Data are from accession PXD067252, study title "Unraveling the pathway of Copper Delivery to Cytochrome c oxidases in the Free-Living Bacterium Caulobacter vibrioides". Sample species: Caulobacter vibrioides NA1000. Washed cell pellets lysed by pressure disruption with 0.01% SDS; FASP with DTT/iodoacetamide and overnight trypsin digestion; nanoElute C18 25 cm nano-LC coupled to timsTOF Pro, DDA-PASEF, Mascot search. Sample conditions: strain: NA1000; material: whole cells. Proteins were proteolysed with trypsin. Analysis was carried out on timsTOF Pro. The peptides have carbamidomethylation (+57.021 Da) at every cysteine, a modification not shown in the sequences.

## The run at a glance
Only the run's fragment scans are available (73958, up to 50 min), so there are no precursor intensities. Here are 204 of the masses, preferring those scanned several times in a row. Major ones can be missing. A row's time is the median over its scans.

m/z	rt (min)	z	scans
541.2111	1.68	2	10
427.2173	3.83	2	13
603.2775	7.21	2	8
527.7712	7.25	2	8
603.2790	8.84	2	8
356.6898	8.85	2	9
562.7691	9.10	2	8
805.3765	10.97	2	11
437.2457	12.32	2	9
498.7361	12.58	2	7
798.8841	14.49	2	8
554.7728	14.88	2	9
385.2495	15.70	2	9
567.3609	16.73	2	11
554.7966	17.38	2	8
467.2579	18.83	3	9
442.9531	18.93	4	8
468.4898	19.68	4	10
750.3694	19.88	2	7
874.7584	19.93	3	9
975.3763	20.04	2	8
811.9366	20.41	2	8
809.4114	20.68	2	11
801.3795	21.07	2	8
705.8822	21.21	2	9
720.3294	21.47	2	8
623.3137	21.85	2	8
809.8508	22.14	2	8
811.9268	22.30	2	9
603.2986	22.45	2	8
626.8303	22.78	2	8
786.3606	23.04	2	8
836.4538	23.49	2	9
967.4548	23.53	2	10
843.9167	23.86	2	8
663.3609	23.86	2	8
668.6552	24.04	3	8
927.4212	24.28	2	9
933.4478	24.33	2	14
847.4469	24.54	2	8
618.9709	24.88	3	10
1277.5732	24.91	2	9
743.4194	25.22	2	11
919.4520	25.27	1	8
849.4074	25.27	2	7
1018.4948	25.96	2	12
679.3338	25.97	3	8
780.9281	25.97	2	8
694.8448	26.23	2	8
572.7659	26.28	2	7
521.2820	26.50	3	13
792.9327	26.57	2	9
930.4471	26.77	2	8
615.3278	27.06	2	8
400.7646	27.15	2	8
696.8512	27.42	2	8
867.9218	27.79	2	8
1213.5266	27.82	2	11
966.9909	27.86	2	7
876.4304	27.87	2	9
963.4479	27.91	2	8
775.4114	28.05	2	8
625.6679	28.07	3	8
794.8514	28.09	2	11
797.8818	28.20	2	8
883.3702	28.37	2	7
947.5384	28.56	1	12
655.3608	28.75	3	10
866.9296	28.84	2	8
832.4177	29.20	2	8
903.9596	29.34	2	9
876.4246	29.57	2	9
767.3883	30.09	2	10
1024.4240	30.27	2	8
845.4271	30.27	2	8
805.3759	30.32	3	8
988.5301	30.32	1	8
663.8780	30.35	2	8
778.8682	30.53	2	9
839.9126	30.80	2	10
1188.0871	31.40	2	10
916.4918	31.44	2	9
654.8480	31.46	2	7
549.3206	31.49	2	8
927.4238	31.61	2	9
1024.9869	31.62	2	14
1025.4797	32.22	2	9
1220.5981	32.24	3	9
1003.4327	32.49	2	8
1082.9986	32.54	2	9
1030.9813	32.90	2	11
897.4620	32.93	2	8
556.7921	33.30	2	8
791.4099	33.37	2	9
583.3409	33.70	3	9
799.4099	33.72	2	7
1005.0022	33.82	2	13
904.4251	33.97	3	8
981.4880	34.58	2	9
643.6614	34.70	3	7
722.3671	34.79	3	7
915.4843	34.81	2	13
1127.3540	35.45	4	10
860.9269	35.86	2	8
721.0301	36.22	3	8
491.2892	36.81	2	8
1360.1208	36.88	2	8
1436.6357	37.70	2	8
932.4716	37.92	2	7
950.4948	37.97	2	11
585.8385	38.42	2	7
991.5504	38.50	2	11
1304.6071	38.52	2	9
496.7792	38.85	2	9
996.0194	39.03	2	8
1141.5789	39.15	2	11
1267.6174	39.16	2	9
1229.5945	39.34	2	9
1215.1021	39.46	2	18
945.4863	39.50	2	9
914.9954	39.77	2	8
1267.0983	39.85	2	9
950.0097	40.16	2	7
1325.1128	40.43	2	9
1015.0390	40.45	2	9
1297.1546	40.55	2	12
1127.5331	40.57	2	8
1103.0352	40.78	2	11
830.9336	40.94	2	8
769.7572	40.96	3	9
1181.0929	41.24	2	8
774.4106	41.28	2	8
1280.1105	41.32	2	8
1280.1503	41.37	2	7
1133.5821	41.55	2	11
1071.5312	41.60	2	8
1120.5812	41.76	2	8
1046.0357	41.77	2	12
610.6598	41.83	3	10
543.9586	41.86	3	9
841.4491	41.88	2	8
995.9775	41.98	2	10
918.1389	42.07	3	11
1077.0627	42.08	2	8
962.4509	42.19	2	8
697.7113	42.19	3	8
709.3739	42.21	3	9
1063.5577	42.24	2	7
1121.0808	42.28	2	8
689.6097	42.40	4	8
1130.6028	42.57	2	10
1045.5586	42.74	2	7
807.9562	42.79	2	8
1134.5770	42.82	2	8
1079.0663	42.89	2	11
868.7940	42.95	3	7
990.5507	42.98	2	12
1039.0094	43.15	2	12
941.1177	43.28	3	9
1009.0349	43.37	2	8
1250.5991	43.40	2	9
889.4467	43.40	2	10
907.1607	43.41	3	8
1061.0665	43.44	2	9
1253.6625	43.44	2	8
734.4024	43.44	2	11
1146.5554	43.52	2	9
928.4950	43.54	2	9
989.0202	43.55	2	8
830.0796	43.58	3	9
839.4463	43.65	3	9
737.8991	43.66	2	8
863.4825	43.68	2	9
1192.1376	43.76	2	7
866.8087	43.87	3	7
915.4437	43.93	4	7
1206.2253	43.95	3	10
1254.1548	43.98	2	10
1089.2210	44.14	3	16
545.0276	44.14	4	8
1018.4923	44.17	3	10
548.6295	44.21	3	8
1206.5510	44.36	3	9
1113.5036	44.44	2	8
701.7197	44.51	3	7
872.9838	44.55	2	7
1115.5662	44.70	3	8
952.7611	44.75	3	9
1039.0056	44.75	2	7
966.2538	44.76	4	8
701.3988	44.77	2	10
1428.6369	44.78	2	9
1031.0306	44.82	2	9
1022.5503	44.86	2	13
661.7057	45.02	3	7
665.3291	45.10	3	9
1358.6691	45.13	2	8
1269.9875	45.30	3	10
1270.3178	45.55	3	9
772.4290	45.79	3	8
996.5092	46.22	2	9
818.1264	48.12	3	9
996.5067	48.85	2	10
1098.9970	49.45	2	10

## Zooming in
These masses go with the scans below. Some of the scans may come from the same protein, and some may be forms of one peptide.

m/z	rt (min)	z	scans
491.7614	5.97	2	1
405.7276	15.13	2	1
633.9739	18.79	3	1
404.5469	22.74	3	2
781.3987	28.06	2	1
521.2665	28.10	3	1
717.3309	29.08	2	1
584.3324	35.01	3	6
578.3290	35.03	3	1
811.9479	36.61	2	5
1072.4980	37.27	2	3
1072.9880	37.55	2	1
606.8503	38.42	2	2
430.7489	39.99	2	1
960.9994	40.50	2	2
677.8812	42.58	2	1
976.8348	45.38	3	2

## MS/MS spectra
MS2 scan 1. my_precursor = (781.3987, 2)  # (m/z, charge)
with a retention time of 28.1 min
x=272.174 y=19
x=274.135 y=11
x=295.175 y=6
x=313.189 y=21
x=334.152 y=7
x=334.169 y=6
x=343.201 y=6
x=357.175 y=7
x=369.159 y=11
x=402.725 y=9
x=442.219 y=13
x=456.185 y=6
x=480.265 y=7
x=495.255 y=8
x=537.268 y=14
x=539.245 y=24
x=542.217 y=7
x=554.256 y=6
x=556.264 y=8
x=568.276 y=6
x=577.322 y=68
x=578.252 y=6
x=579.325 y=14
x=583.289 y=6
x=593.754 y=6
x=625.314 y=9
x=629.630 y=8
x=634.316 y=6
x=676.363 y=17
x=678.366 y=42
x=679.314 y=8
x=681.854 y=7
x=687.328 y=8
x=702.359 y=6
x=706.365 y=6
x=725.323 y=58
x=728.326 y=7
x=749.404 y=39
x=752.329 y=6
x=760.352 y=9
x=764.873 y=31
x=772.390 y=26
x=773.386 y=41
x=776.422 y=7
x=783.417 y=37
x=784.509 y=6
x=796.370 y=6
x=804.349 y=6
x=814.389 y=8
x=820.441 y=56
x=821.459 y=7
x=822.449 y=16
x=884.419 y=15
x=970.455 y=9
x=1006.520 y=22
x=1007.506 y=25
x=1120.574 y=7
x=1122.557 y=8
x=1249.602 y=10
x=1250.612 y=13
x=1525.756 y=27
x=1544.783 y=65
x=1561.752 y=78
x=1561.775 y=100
Peak annotations: [(272.17, "y2"), (295.18, "b3-H2O"), (313.19, "b3"), (357.18, "LEN internal"), (480.27, "y4"), (495.26, "y9-NH3++"), (539.25, "b5-NH3"), (556.26, "b5"), (577.32, "y5"), (625.31, "y11++"), (678.37, "y6"), (681.85, "y12++"), (725.32, "b6-NH3"), (749.40, "y7"), (772.39, "prec-H2O++"), (796.37, "b7-NH3"), (820.44, "y8"), (884.42, "b8"), (1006.52, "y9"), (1120.57, "y10"), (1249.60, "y11"), (1250.61, "y11 isotope"), (1561.78, "prec")]
Rank 1: QALENWAATPHAPR
Est. probability: 99%

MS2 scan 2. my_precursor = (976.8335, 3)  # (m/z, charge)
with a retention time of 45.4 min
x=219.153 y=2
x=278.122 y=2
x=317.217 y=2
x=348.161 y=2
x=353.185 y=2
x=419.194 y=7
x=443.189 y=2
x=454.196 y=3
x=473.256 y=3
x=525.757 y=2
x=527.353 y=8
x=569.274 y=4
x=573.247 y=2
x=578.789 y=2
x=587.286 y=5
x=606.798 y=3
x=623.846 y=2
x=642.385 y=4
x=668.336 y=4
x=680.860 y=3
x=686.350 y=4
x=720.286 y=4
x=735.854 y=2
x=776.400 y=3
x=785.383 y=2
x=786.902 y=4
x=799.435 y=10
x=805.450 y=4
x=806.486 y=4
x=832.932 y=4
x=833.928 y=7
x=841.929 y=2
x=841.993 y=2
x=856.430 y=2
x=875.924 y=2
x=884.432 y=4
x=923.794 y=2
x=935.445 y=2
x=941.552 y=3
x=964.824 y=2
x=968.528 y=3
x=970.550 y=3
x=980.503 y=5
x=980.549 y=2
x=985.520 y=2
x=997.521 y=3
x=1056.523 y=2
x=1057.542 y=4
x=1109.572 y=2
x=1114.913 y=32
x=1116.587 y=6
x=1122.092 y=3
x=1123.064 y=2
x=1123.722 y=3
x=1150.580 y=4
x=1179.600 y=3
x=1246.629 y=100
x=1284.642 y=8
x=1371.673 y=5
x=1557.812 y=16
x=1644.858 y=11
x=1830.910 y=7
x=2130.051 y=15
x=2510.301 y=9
Peak annotations: [(317.22, "y3"), (348.16, "b3"), (419.19, "b4"), (527.35, "y5"), (569.27, "b6-H2O"), (587.29, "b6"), (642.39, "y6"), (668.34, "b7-H2O"), (686.35, "b7"), (720.29, "PQTDYD internal"), (799.44, "b8"), (805.45, "y7"), (1056.52, "y20-H2O++"), (1122.09, "y21++"), (1246.63, "y11"), (1284.64, "b13"), (1371.67, "b14"), (1557.81, "y14"), (1644.86, "y15"), (1830.91, "y17"), (2130.05, "y20"), (2510.30, "y24")]
Rank 1: EAFAPAVLGLEGESPTLPQTDYDPIVAK
Est. probability: 90%

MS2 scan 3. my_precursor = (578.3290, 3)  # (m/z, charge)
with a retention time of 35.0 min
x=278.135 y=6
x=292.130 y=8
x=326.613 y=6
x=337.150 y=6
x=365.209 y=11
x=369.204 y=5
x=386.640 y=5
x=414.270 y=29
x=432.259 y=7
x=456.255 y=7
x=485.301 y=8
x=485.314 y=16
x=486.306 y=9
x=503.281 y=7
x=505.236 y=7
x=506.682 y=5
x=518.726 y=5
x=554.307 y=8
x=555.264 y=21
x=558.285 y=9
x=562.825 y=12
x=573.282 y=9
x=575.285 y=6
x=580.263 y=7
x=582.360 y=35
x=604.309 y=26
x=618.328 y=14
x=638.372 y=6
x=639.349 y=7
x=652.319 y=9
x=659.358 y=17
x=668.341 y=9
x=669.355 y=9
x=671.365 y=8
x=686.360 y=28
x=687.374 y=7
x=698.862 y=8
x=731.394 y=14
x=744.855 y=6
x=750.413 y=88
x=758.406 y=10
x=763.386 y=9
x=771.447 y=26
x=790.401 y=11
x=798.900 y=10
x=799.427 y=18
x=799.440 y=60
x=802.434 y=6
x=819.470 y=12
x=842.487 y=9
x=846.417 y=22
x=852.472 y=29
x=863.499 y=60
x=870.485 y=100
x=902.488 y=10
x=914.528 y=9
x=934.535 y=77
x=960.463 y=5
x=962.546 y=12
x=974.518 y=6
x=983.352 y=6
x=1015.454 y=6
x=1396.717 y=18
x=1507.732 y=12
Peak annotations: [(278.14, "b5-H2O++"), (337.15, "D(-h2o)APA internal"), (414.27, "y4"), (432.26, "y9++"), (485.31, "y5"), (555.26, "b5-H2O"), (573.28, "b5"), (582.36, "y6"), (668.34, "b6-H2O"), (686.36, "b6"), (750.41, "y8"), (771.45, "a7"), (799.44, "b7"), (842.49, "a8"), (852.47, "b8-H2O"), (863.50, "y9"), (870.49, "b8"), (934.54, "y10")]
Rank 1: KGHYSLLAID(-h2o)APAPAVK
Est. probability: 90%

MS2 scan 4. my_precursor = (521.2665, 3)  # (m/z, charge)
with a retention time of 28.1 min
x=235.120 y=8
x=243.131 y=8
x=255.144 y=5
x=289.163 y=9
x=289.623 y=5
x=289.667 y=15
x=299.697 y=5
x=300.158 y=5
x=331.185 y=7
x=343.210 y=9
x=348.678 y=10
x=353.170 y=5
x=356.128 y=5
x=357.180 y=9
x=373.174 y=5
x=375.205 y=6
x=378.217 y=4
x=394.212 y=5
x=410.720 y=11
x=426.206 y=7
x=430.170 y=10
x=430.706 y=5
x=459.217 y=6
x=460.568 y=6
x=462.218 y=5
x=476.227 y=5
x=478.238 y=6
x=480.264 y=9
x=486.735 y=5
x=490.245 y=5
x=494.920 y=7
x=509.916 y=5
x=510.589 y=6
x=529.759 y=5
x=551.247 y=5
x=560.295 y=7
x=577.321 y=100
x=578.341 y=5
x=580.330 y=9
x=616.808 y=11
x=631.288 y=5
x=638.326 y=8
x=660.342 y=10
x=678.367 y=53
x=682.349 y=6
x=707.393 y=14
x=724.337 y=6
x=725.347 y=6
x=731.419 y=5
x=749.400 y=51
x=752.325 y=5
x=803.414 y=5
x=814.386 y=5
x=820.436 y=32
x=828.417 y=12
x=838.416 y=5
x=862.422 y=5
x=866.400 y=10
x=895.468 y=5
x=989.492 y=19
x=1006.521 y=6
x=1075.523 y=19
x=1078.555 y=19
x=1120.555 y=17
Same neutral mass as scan 1, at another charge and at about the same time. The peaks in common include scan 1's y4, y5, y6, y7, y8, y9 and y10.
Peak annotations: [(235.12, "PH internal"), (243.13, "LE internal"), (255.14, "y2-NH3"), (289.16, "y5++"), (343.21, "y3"), (375.21, "y7++"), (410.72, "y8++"), (430.17, "ENW internal"), (480.26, "y4"), (560.30, "y5-NH3"), (577.32, "y5"), (678.37, "y6"), (724.34, "b6-H2O"), (749.40, "y7"), (803.41, "y8-NH3"), (820.44, "y8"), (866.40, "b8-H2O"), (989.49, "y9-NH3"), (1006.52, "y9"), (1120.56, "y10")]
Rank 1: QALENWAATPHAPR
Est. probability: 99%

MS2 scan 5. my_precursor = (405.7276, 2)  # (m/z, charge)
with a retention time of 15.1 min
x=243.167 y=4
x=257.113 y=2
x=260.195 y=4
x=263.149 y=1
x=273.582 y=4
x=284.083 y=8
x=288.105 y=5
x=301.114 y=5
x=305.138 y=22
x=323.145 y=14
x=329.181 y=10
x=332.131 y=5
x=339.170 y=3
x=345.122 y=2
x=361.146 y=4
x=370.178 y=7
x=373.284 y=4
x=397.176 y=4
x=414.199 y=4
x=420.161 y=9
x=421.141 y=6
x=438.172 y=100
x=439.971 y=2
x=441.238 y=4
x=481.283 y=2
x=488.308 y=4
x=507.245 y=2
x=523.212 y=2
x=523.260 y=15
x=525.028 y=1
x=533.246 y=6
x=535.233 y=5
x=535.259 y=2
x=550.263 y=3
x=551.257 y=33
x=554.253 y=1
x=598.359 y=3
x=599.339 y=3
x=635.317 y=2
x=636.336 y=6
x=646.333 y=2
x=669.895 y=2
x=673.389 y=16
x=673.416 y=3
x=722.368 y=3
Peak annotations: [(243.17, "y2-NH3"), (260.20, "y2"), (301.11, "GQD internal"), (305.14, "b3-H2O"), (323.15, "b3"), (373.28, "y3"), (414.20, "GQDL internal"), (420.16, "b4-H2O"), (421.14, "b4-NH3"), (438.17, "b4"), (488.31, "y4"), (523.26, "a5"), (533.25, "b5-H2O"), (551.26, "b5"), (598.36, "y5-H2O"), (599.34, "y5-NH3"), (646.33, "b6-H2O"), (673.39, "y6")]
Rank 1: HGQDLIK
Est. probability: 99%

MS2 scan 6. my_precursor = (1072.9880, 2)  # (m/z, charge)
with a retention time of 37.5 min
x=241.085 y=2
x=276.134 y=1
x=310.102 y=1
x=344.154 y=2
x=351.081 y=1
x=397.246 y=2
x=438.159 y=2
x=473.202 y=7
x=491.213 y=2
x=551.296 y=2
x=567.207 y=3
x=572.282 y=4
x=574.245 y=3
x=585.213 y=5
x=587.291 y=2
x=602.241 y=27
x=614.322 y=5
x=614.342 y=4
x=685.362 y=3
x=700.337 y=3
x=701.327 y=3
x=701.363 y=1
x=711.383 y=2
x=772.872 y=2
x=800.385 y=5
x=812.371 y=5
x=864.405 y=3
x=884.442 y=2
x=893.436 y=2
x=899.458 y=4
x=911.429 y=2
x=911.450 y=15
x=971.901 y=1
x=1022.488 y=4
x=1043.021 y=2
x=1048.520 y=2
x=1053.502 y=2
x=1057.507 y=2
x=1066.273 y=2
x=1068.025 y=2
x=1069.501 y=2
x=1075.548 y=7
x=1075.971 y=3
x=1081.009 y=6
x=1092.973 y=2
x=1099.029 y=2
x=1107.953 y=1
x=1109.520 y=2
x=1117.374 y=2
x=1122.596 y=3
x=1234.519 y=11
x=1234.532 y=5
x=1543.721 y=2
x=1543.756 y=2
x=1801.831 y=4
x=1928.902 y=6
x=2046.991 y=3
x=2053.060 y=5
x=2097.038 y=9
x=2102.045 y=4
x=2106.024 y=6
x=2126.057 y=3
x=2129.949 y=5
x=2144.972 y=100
Peak annotations: [(344.15, "b3"), (473.20, "b4"), (572.28, "y4"), (574.25, "a5"), (585.21, "b5-NH3"), (602.24, "b5"), (700.34, "y5"), (812.37, "b7"), (893.44, "b8-H2O"), (911.45, "b8"), (1234.53, "y9"), (1543.72, "y12"), (1801.83, "y14"), (2144.97, "prec")]
Rank 1: SQQQ(deam)EPLVCPNYQSYFR
Est. probability: 85%

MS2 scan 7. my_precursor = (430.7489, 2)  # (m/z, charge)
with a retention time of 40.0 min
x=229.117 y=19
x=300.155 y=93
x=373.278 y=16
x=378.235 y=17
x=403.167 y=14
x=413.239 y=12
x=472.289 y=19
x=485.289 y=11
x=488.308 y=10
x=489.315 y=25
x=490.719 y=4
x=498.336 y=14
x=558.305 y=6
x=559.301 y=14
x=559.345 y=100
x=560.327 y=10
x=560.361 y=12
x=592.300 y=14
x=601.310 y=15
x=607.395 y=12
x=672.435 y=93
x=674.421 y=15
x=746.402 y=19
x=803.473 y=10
Peak annotations: [(229.12, "DL internal"), (300.16, "LAD internal"), (373.28, "y3"), (413.24, "LADL internal"), (488.31, "y4"), (559.35, "y5"), (601.31, "b6"), (672.44, "y6"), (803.47, "y7")]
Rank 1: GMLADLLK
Est. probability: 99%

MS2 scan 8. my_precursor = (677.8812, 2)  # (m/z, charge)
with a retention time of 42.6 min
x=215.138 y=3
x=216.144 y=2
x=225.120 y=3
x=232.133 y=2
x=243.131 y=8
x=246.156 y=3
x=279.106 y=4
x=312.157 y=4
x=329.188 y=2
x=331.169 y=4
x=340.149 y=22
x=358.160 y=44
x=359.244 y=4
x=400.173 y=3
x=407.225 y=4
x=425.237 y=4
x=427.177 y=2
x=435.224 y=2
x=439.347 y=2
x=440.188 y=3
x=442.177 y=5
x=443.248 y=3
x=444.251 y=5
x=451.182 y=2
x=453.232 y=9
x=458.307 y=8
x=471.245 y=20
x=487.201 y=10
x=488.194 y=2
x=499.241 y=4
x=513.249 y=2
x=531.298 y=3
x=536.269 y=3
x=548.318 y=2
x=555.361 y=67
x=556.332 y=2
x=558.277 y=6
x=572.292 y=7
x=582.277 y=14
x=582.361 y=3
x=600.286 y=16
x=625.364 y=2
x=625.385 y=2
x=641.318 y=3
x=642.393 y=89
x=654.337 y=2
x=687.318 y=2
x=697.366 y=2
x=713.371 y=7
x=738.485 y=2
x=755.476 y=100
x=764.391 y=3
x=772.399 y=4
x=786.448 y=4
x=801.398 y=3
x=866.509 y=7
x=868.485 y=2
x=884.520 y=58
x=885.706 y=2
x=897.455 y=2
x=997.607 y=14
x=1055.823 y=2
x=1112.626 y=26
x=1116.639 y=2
Peak annotations: [(215.14, "a2"), (225.12, "b2-H2O"), (243.13, "b2"), (246.16, "y2"), (340.15, "b3-H2O"), (358.16, "b3"), (443.25, "a4"), (453.23, "b4-H2O"), (458.31, "y4"), (471.25, "b4"), (555.36, "y5"), (572.29, "a5"), (582.28, "b5-H2O"), (600.29, "b5"), (625.36, "y6-NH3"), (642.39, "y6"), (713.37, "b6"), (755.48, "y7"), (866.51, "y8-H2O"), (884.52, "y8"), (897.46, "b8"), (997.61, "y9"), (1112.63, "y10")]
Rank 1: ELDLELSPVLAR
Est. probability: 99%

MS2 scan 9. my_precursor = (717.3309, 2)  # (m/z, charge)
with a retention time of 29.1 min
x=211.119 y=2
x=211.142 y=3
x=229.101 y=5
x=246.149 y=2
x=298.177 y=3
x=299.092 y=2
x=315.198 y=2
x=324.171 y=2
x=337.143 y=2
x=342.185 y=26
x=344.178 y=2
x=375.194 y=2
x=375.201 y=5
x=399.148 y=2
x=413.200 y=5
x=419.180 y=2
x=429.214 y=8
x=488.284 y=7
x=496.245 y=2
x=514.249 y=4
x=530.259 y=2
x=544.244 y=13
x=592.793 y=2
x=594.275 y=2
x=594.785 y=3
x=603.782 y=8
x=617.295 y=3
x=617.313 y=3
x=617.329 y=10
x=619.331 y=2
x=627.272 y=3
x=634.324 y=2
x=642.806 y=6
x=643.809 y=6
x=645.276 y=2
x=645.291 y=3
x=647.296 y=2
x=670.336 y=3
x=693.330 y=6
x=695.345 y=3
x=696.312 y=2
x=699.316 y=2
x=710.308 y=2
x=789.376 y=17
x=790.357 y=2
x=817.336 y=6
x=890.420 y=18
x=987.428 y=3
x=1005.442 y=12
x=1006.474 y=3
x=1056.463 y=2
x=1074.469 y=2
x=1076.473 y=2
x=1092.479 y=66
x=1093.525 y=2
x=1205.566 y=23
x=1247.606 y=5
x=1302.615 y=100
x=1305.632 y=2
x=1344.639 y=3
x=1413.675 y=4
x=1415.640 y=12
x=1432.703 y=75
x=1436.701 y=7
Peak annotations: [(211.14, "PI internal"), (229.10, "b2"), (298.18, "PIS internal"), (324.17, "b3-H2O"), (342.19, "b3"), (375.20, "y3"), (413.20, "PISD internal"), (429.21, "b4"), (488.28, "y4"), (514.25, "PISDT internal"), (544.24, "b5"), (594.28, "y11-H2O++"), (617.30, "a6"), (617.33, "y5"), (642.81, "y12-H2O++"), (645.29, "b6"), (789.38, "y7"), (817.34, "b8"), (890.42, "y8"), (987.43, "y9-H2O"), (1005.44, "y9"), (1074.47, "y10-H2O"), (1092.48, "y10"), (1205.57, "y11"), (1302.62, "y12")]
Rank 1: MPISDTGDELEAR
Est. probability: 99%

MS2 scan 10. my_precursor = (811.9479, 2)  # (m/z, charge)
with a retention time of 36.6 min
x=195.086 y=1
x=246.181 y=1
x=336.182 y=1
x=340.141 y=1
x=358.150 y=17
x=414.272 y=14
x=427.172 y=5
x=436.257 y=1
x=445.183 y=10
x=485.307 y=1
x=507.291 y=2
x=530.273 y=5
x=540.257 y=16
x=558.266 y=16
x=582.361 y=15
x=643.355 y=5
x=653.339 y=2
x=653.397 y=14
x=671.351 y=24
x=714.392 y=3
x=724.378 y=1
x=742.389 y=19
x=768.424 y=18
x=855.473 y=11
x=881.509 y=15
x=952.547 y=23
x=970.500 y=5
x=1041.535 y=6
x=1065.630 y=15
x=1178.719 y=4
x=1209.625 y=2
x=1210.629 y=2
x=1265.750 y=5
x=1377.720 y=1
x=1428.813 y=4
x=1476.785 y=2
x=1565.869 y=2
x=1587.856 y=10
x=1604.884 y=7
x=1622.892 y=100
Against scan 3, the neutral mass is about 110.08 Da lighter. The peaks in common include scan 3's y4, y5 and y6.
Peak annotations: [(195.09, "b2"), (246.18, "y2"), (340.14, "b3-H2O"), (358.15, "b3"), (414.27, "y4"), (427.17, "b4-H2O"), (436.26, "PAPAV internal"), (445.18, "b4"), (485.31, "y5"), (530.27, "a5"), (540.26, "b5-H2O"), (558.27, "b5"), (582.36, "y6"), (643.36, "a6"), (653.34, "b6-H2O"), (653.40, "y7"), (671.35, "b6"), (714.39, "a7"), (724.38, "b7-H2O"), (742.39, "b7"), (768.42, "y8"), (855.47, "b8"), (881.51, "y9"), (952.55, "y10"), (970.50, "b9"), (1041.54, "b10"), (1065.63, "y11"), (1178.72, "y12"), (1209.63, "b12"), (1210.63, "b12 isotope"), (1265.75, "y13"), (1377.72, "b14"), (1428.81, "y14"), (1476.79, "b15"), (1565.87, "y15"), (1622.89, "prec")]
Rank 1: GHYSLLAIDAPAPAVK
Est. probability: 99%

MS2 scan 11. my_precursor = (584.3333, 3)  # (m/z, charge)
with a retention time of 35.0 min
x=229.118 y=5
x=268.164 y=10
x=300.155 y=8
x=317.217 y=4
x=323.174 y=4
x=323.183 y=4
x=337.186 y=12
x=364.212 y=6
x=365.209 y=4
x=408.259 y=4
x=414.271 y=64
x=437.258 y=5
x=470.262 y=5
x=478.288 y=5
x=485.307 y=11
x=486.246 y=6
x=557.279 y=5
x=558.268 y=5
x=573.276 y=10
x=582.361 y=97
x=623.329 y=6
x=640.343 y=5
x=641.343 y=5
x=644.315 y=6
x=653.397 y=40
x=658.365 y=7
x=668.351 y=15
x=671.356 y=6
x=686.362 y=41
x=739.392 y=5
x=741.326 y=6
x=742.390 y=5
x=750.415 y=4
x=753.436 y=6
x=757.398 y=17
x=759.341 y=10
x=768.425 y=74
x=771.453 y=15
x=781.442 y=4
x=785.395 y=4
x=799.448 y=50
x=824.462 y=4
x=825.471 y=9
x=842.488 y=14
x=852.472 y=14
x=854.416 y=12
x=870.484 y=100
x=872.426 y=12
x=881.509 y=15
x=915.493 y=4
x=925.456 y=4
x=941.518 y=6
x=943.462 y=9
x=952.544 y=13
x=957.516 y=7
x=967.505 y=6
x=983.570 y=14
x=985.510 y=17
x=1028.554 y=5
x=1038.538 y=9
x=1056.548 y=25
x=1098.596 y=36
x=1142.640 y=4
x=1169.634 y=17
Against scan 3, the neutral mass is about 18.01 Da heavier. Shared peaks include scan 3's b5, b6, b7, b8, y4, y5 and y6. Shifted by that mass: that scan's y8 to 768.43, y9 to 881.51, y10 to 952.54.
Peak annotations: [(229.12, "ID internal"), (268.16, "PAV internal"), (300.16, "AID internal"), (317.22, "y3"), (323.18, "b3"), (337.19, "APAP internal"), (414.27, "y4"), (485.31, "y5"), (486.25, "b4"), (573.28, "b5"), (582.36, "y6"), (653.40, "y7"), (658.37, "a6"), (668.35, "b6-H2O"), (686.36, "b6"), (750.42, "y8-H2O"), (768.43, "y8"), (771.45, "a7"), (781.44, "b7-H2O"), (799.45, "b7"), (842.49, "a8"), (852.47, "b8-H2O"), (870.48, "b8"), (881.51, "y9"), (952.54, "y10"), (983.57, "b9"), (1098.60, "b10"), (1169.63, "b11")]
Rank 1: KGHYSLLAIDAPAPAVK
Est. probability: 99%

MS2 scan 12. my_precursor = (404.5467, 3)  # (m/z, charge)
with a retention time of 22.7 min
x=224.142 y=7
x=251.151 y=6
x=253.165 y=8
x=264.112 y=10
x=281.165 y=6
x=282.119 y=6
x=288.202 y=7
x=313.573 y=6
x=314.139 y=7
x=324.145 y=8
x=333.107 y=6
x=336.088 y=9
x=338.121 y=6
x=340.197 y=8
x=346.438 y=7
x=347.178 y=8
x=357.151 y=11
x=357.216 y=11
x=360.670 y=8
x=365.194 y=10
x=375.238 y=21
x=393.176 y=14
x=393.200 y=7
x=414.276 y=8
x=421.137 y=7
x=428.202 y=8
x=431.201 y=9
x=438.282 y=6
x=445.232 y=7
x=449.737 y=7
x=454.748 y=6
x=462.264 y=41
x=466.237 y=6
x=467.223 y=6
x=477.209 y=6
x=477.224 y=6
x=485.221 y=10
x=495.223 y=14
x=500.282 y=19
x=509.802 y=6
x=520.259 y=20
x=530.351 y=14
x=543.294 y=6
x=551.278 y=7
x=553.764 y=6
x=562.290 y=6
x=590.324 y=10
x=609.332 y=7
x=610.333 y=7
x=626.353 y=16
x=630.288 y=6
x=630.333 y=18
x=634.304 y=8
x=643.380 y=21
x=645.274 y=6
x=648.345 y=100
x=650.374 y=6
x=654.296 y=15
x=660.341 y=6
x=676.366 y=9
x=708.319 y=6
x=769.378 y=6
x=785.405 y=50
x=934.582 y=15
Peak annotations: [(365.19, "NIH internal"), (375.24, "y3"), (393.20, "y6++"), (462.26, "y4"), (562.29, "y9-NH3++"), (630.33, "y5-H2O"), (648.35, "y5"), (785.41, "y6")]
Rank 1: AQNIHWSTVR
Est. probability: 90%

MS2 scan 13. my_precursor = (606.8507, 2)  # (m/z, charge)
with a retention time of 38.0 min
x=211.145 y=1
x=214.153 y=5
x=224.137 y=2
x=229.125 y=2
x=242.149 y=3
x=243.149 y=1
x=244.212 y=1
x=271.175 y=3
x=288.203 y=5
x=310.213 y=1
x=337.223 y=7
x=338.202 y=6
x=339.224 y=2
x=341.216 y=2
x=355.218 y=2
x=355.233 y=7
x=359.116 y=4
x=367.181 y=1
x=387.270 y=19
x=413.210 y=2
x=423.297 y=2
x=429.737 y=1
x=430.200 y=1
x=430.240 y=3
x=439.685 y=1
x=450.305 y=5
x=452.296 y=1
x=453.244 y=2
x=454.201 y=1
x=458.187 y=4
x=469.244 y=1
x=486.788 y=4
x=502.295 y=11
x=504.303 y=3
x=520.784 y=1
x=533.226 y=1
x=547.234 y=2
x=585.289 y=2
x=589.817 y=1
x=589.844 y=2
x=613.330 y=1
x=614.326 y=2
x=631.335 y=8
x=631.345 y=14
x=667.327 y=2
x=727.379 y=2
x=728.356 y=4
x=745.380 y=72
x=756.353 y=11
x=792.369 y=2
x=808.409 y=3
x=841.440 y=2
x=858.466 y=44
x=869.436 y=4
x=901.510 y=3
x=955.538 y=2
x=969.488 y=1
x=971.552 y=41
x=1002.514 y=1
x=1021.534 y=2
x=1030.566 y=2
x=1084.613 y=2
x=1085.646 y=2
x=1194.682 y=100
Peak annotations: [(214.15, "a2"), (224.14, "b2-H2O"), (242.15, "b2"), (271.18, "y2-NH3"), (288.20, "y2"), (337.22, "b3-H2O"), (338.20, "b3-NH3"), (341.22, "LIN internal"), (355.23, "b3"), (359.12, "NED internal"), (387.27, "y3"), (429.74, "y7++"), (450.31, "b4-H2O"), (458.19, "NEDV internal"), (502.30, "y4"), (613.33, "y5-H2O"), (631.35, "y5"), (727.38, "y6-H2O"), (728.36, "y6-NH3"), (745.38, "y6"), (808.41, "b7-H2O"), (841.44, "y7-NH3"), (858.47, "y7"), (971.55, "y8")]
Rank 1: QLLINEDVLR
Est. probability: 99%

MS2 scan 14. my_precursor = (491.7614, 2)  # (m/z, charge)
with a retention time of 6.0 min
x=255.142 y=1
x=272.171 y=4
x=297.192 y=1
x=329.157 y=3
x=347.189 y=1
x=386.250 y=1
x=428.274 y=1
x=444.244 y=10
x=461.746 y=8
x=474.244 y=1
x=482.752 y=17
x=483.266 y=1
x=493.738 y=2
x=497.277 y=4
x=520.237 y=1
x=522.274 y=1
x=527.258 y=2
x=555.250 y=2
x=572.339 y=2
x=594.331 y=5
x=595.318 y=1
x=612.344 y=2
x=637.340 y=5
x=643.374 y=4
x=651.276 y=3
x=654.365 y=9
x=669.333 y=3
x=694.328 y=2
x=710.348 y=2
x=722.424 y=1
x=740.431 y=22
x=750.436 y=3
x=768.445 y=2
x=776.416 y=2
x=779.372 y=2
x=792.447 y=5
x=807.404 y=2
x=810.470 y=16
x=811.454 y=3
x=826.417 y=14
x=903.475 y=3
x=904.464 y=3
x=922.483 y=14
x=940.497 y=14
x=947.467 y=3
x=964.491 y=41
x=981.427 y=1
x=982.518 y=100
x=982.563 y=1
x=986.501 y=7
Peak annotations: [(255.14, "y2-NH3"), (272.17, "y2"), (329.16, "b3"), (428.27, "y3"), (482.75, "prec-H2O++"), (527.26, "a5"), (555.25, "b5"), (637.34, "y5-NH3"), (654.37, "y5"), (694.33, "b6-NH3"), (792.45, "y6-H2O"), (810.47, "y6"), (982.52, "prec")]
Rank 1: GDRPERPR
Est. probability: 95%

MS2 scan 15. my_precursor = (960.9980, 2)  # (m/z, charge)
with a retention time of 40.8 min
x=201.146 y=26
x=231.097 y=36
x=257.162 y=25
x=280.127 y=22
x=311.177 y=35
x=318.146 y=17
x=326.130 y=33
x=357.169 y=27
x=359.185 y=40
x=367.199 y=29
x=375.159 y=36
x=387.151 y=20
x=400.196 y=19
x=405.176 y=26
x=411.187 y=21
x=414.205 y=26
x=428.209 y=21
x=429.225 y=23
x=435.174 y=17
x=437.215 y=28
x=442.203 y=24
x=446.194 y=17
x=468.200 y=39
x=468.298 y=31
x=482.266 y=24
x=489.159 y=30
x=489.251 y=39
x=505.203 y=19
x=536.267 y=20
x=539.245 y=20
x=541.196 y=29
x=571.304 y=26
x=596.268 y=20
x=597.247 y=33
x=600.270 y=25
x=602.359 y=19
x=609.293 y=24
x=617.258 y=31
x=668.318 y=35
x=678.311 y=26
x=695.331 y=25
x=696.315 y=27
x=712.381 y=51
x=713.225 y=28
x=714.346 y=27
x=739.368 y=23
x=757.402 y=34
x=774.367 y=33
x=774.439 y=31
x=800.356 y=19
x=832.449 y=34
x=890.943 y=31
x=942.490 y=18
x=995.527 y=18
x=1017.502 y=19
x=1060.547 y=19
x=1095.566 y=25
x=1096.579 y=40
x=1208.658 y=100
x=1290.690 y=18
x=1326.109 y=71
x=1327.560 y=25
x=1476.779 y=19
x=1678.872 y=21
Peak annotations: [(257.16, "y2-H2O"), (387.15, "EAEG internal"), (411.19, "b4-NH3"), (428.21, "b4"), (489.25, "y9-NH3++"), (539.25, "b5-H2O"), (596.27, "b6-H2O"), (597.25, "b6-NH3"), (602.36, "y5"), (695.33, "b7-H2O"), (696.32, "b7-NH3"), (757.40, "y7-NH3"), (774.44, "y7"), (1095.57, "y10"), (1208.66, "y11"), (1290.69, "y12-NH3"), (1476.78, "y14-NH3")]
Rank 1: NLEAEGVITGYTALVDQK
Est. probability: 90%

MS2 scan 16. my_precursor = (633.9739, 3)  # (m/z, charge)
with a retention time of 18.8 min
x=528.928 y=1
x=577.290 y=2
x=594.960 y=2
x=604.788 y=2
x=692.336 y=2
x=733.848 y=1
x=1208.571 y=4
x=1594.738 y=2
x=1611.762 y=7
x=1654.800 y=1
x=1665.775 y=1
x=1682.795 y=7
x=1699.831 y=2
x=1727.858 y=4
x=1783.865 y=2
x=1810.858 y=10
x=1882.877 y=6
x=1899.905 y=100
Peak annotations: [(604.79, "b10++"), (692.34, "y7"), (733.85, "b13-NH3++"), (1208.57, "b10"), (1594.74, "b14-NH3"), (1611.76, "b14"), (1654.80, "a15"), (1665.78, "b15-NH3"), (1682.80, "b15"), (1727.86, "y15"), (1810.86, "b16"), (1899.91, "prec")]
Rank 1: GDRPERPREDFGAQAQA
Est. probability: 90%

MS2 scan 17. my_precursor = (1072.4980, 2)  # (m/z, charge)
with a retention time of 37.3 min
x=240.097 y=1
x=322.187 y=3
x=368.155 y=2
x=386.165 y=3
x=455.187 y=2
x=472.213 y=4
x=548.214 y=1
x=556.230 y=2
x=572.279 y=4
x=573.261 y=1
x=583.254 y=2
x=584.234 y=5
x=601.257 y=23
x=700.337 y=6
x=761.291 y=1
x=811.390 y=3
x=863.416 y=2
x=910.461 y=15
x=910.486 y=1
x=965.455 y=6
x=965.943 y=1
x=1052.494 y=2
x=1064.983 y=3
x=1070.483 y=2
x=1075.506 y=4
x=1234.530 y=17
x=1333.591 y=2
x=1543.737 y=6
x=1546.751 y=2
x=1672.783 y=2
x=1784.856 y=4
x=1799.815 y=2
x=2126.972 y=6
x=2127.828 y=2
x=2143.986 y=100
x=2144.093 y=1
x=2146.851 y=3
Compared with scan 6, this peptide measures about 0.98 Da lighter. Shared peaks include scan 6's y4, y5, y9 and y12. Moved by the same mass: that scan's b4 to 472.21, b5 to 601.26, b7 to 811.39, b8 to 910.46.
Peak annotations: [(322.19, "y2"), (368.16, "QQE-H2O internal"), (386.17, "QQE internal"), (455.19, "b4-NH3"), (472.21, "b4"), (572.28, "y4"), (573.26, "a5"), (583.25, "b5-H2O"), (584.23, "b5-NH3"), (601.26, "b5"), (700.34, "y5"), (811.39, "b7"), (863.42, "y6"), (910.46, "b8"), (1052.49, "b9-H2O"), (1070.48, "b9"), (1234.53, "y9"), (1333.59, "y10"), (1543.74, "y12"), (1672.78, "y13"), (2143.99, "prec")]
Rank 1: SQQQEPLVCPNYQSYFR
Est. probability: 99%

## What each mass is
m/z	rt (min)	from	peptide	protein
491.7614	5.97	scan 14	GDRPERPR	rpsF
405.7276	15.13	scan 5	HGQDLIK	AsnC-family transcriptional regulator (A0A0H3CEG3)
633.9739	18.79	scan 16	GDRPERPREDFGAQAQA	rpsF
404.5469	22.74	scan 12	AQNIHWSTVR	CHASE2 membrane receptor (A0A0H3C5X1)
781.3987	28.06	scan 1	QALENWAATPHAPR	CHASE2 membrane receptor (A0A0H3C5X1)
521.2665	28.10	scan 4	QALENWAATPHAPR	CHASE2 membrane receptor (A0A0H3C5X1)
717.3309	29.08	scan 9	MPISDTGDELEAR	Nucleoside 2-deoxyribosyltransferase (A0A0H3CBF8)
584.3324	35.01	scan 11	KGHYSLLAIDAPAPAVK	rpsF
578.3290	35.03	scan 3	KGHYSLLAID(-h2o)APAPAVK	rpsF
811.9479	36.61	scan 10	GHYSLLAIDAPAPAVK	rpsF
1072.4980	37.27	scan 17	SQQQEPLVCPNYQSYFR	-
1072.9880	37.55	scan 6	SQQQ(deam)EPLVCPNYQSYFR	-
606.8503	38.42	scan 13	QLLINEDVLR	rpsF
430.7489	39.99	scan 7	GMLADLLK	CHASE2 membrane receptor (A0A0H3C5X1)
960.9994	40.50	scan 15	NLEAEGVITGYTALVDQK	AsnC-family transcriptional regulator (A0A0H3CEG3)
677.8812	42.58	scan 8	ELDLELSPVLAR	rpsF
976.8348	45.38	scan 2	EAFAPAVLGLEGESPTLPQTDYDPIVAK	CHASE2 membrane receptor (A0A0H3C5X1)

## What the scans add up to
- Scans 1, 2, 4, 7 and 12: 4 peptides of CHASE2 membrane receptor (CCNA_00635, A0A0H3C5X1). These scans cover residues 107-114, 150-163 and 169-206 of its 491 residues.
- Scans 3, 8, 10, 11, 13, 14 and 16: 6 peptides of Small ribosomal subunit protein bS6 (rpsF, B8GVN6). These scans cover residues 57-73, 78-87, 95-106 and 110-126 of its 126 residues.
- Scans 5 and 15: 2 peptides of AsnC-family transcriptional regulator (CCNA_03270, A0A0H3CEG3). These scans cover residues 40-57 and 74-80 of its 152 residues.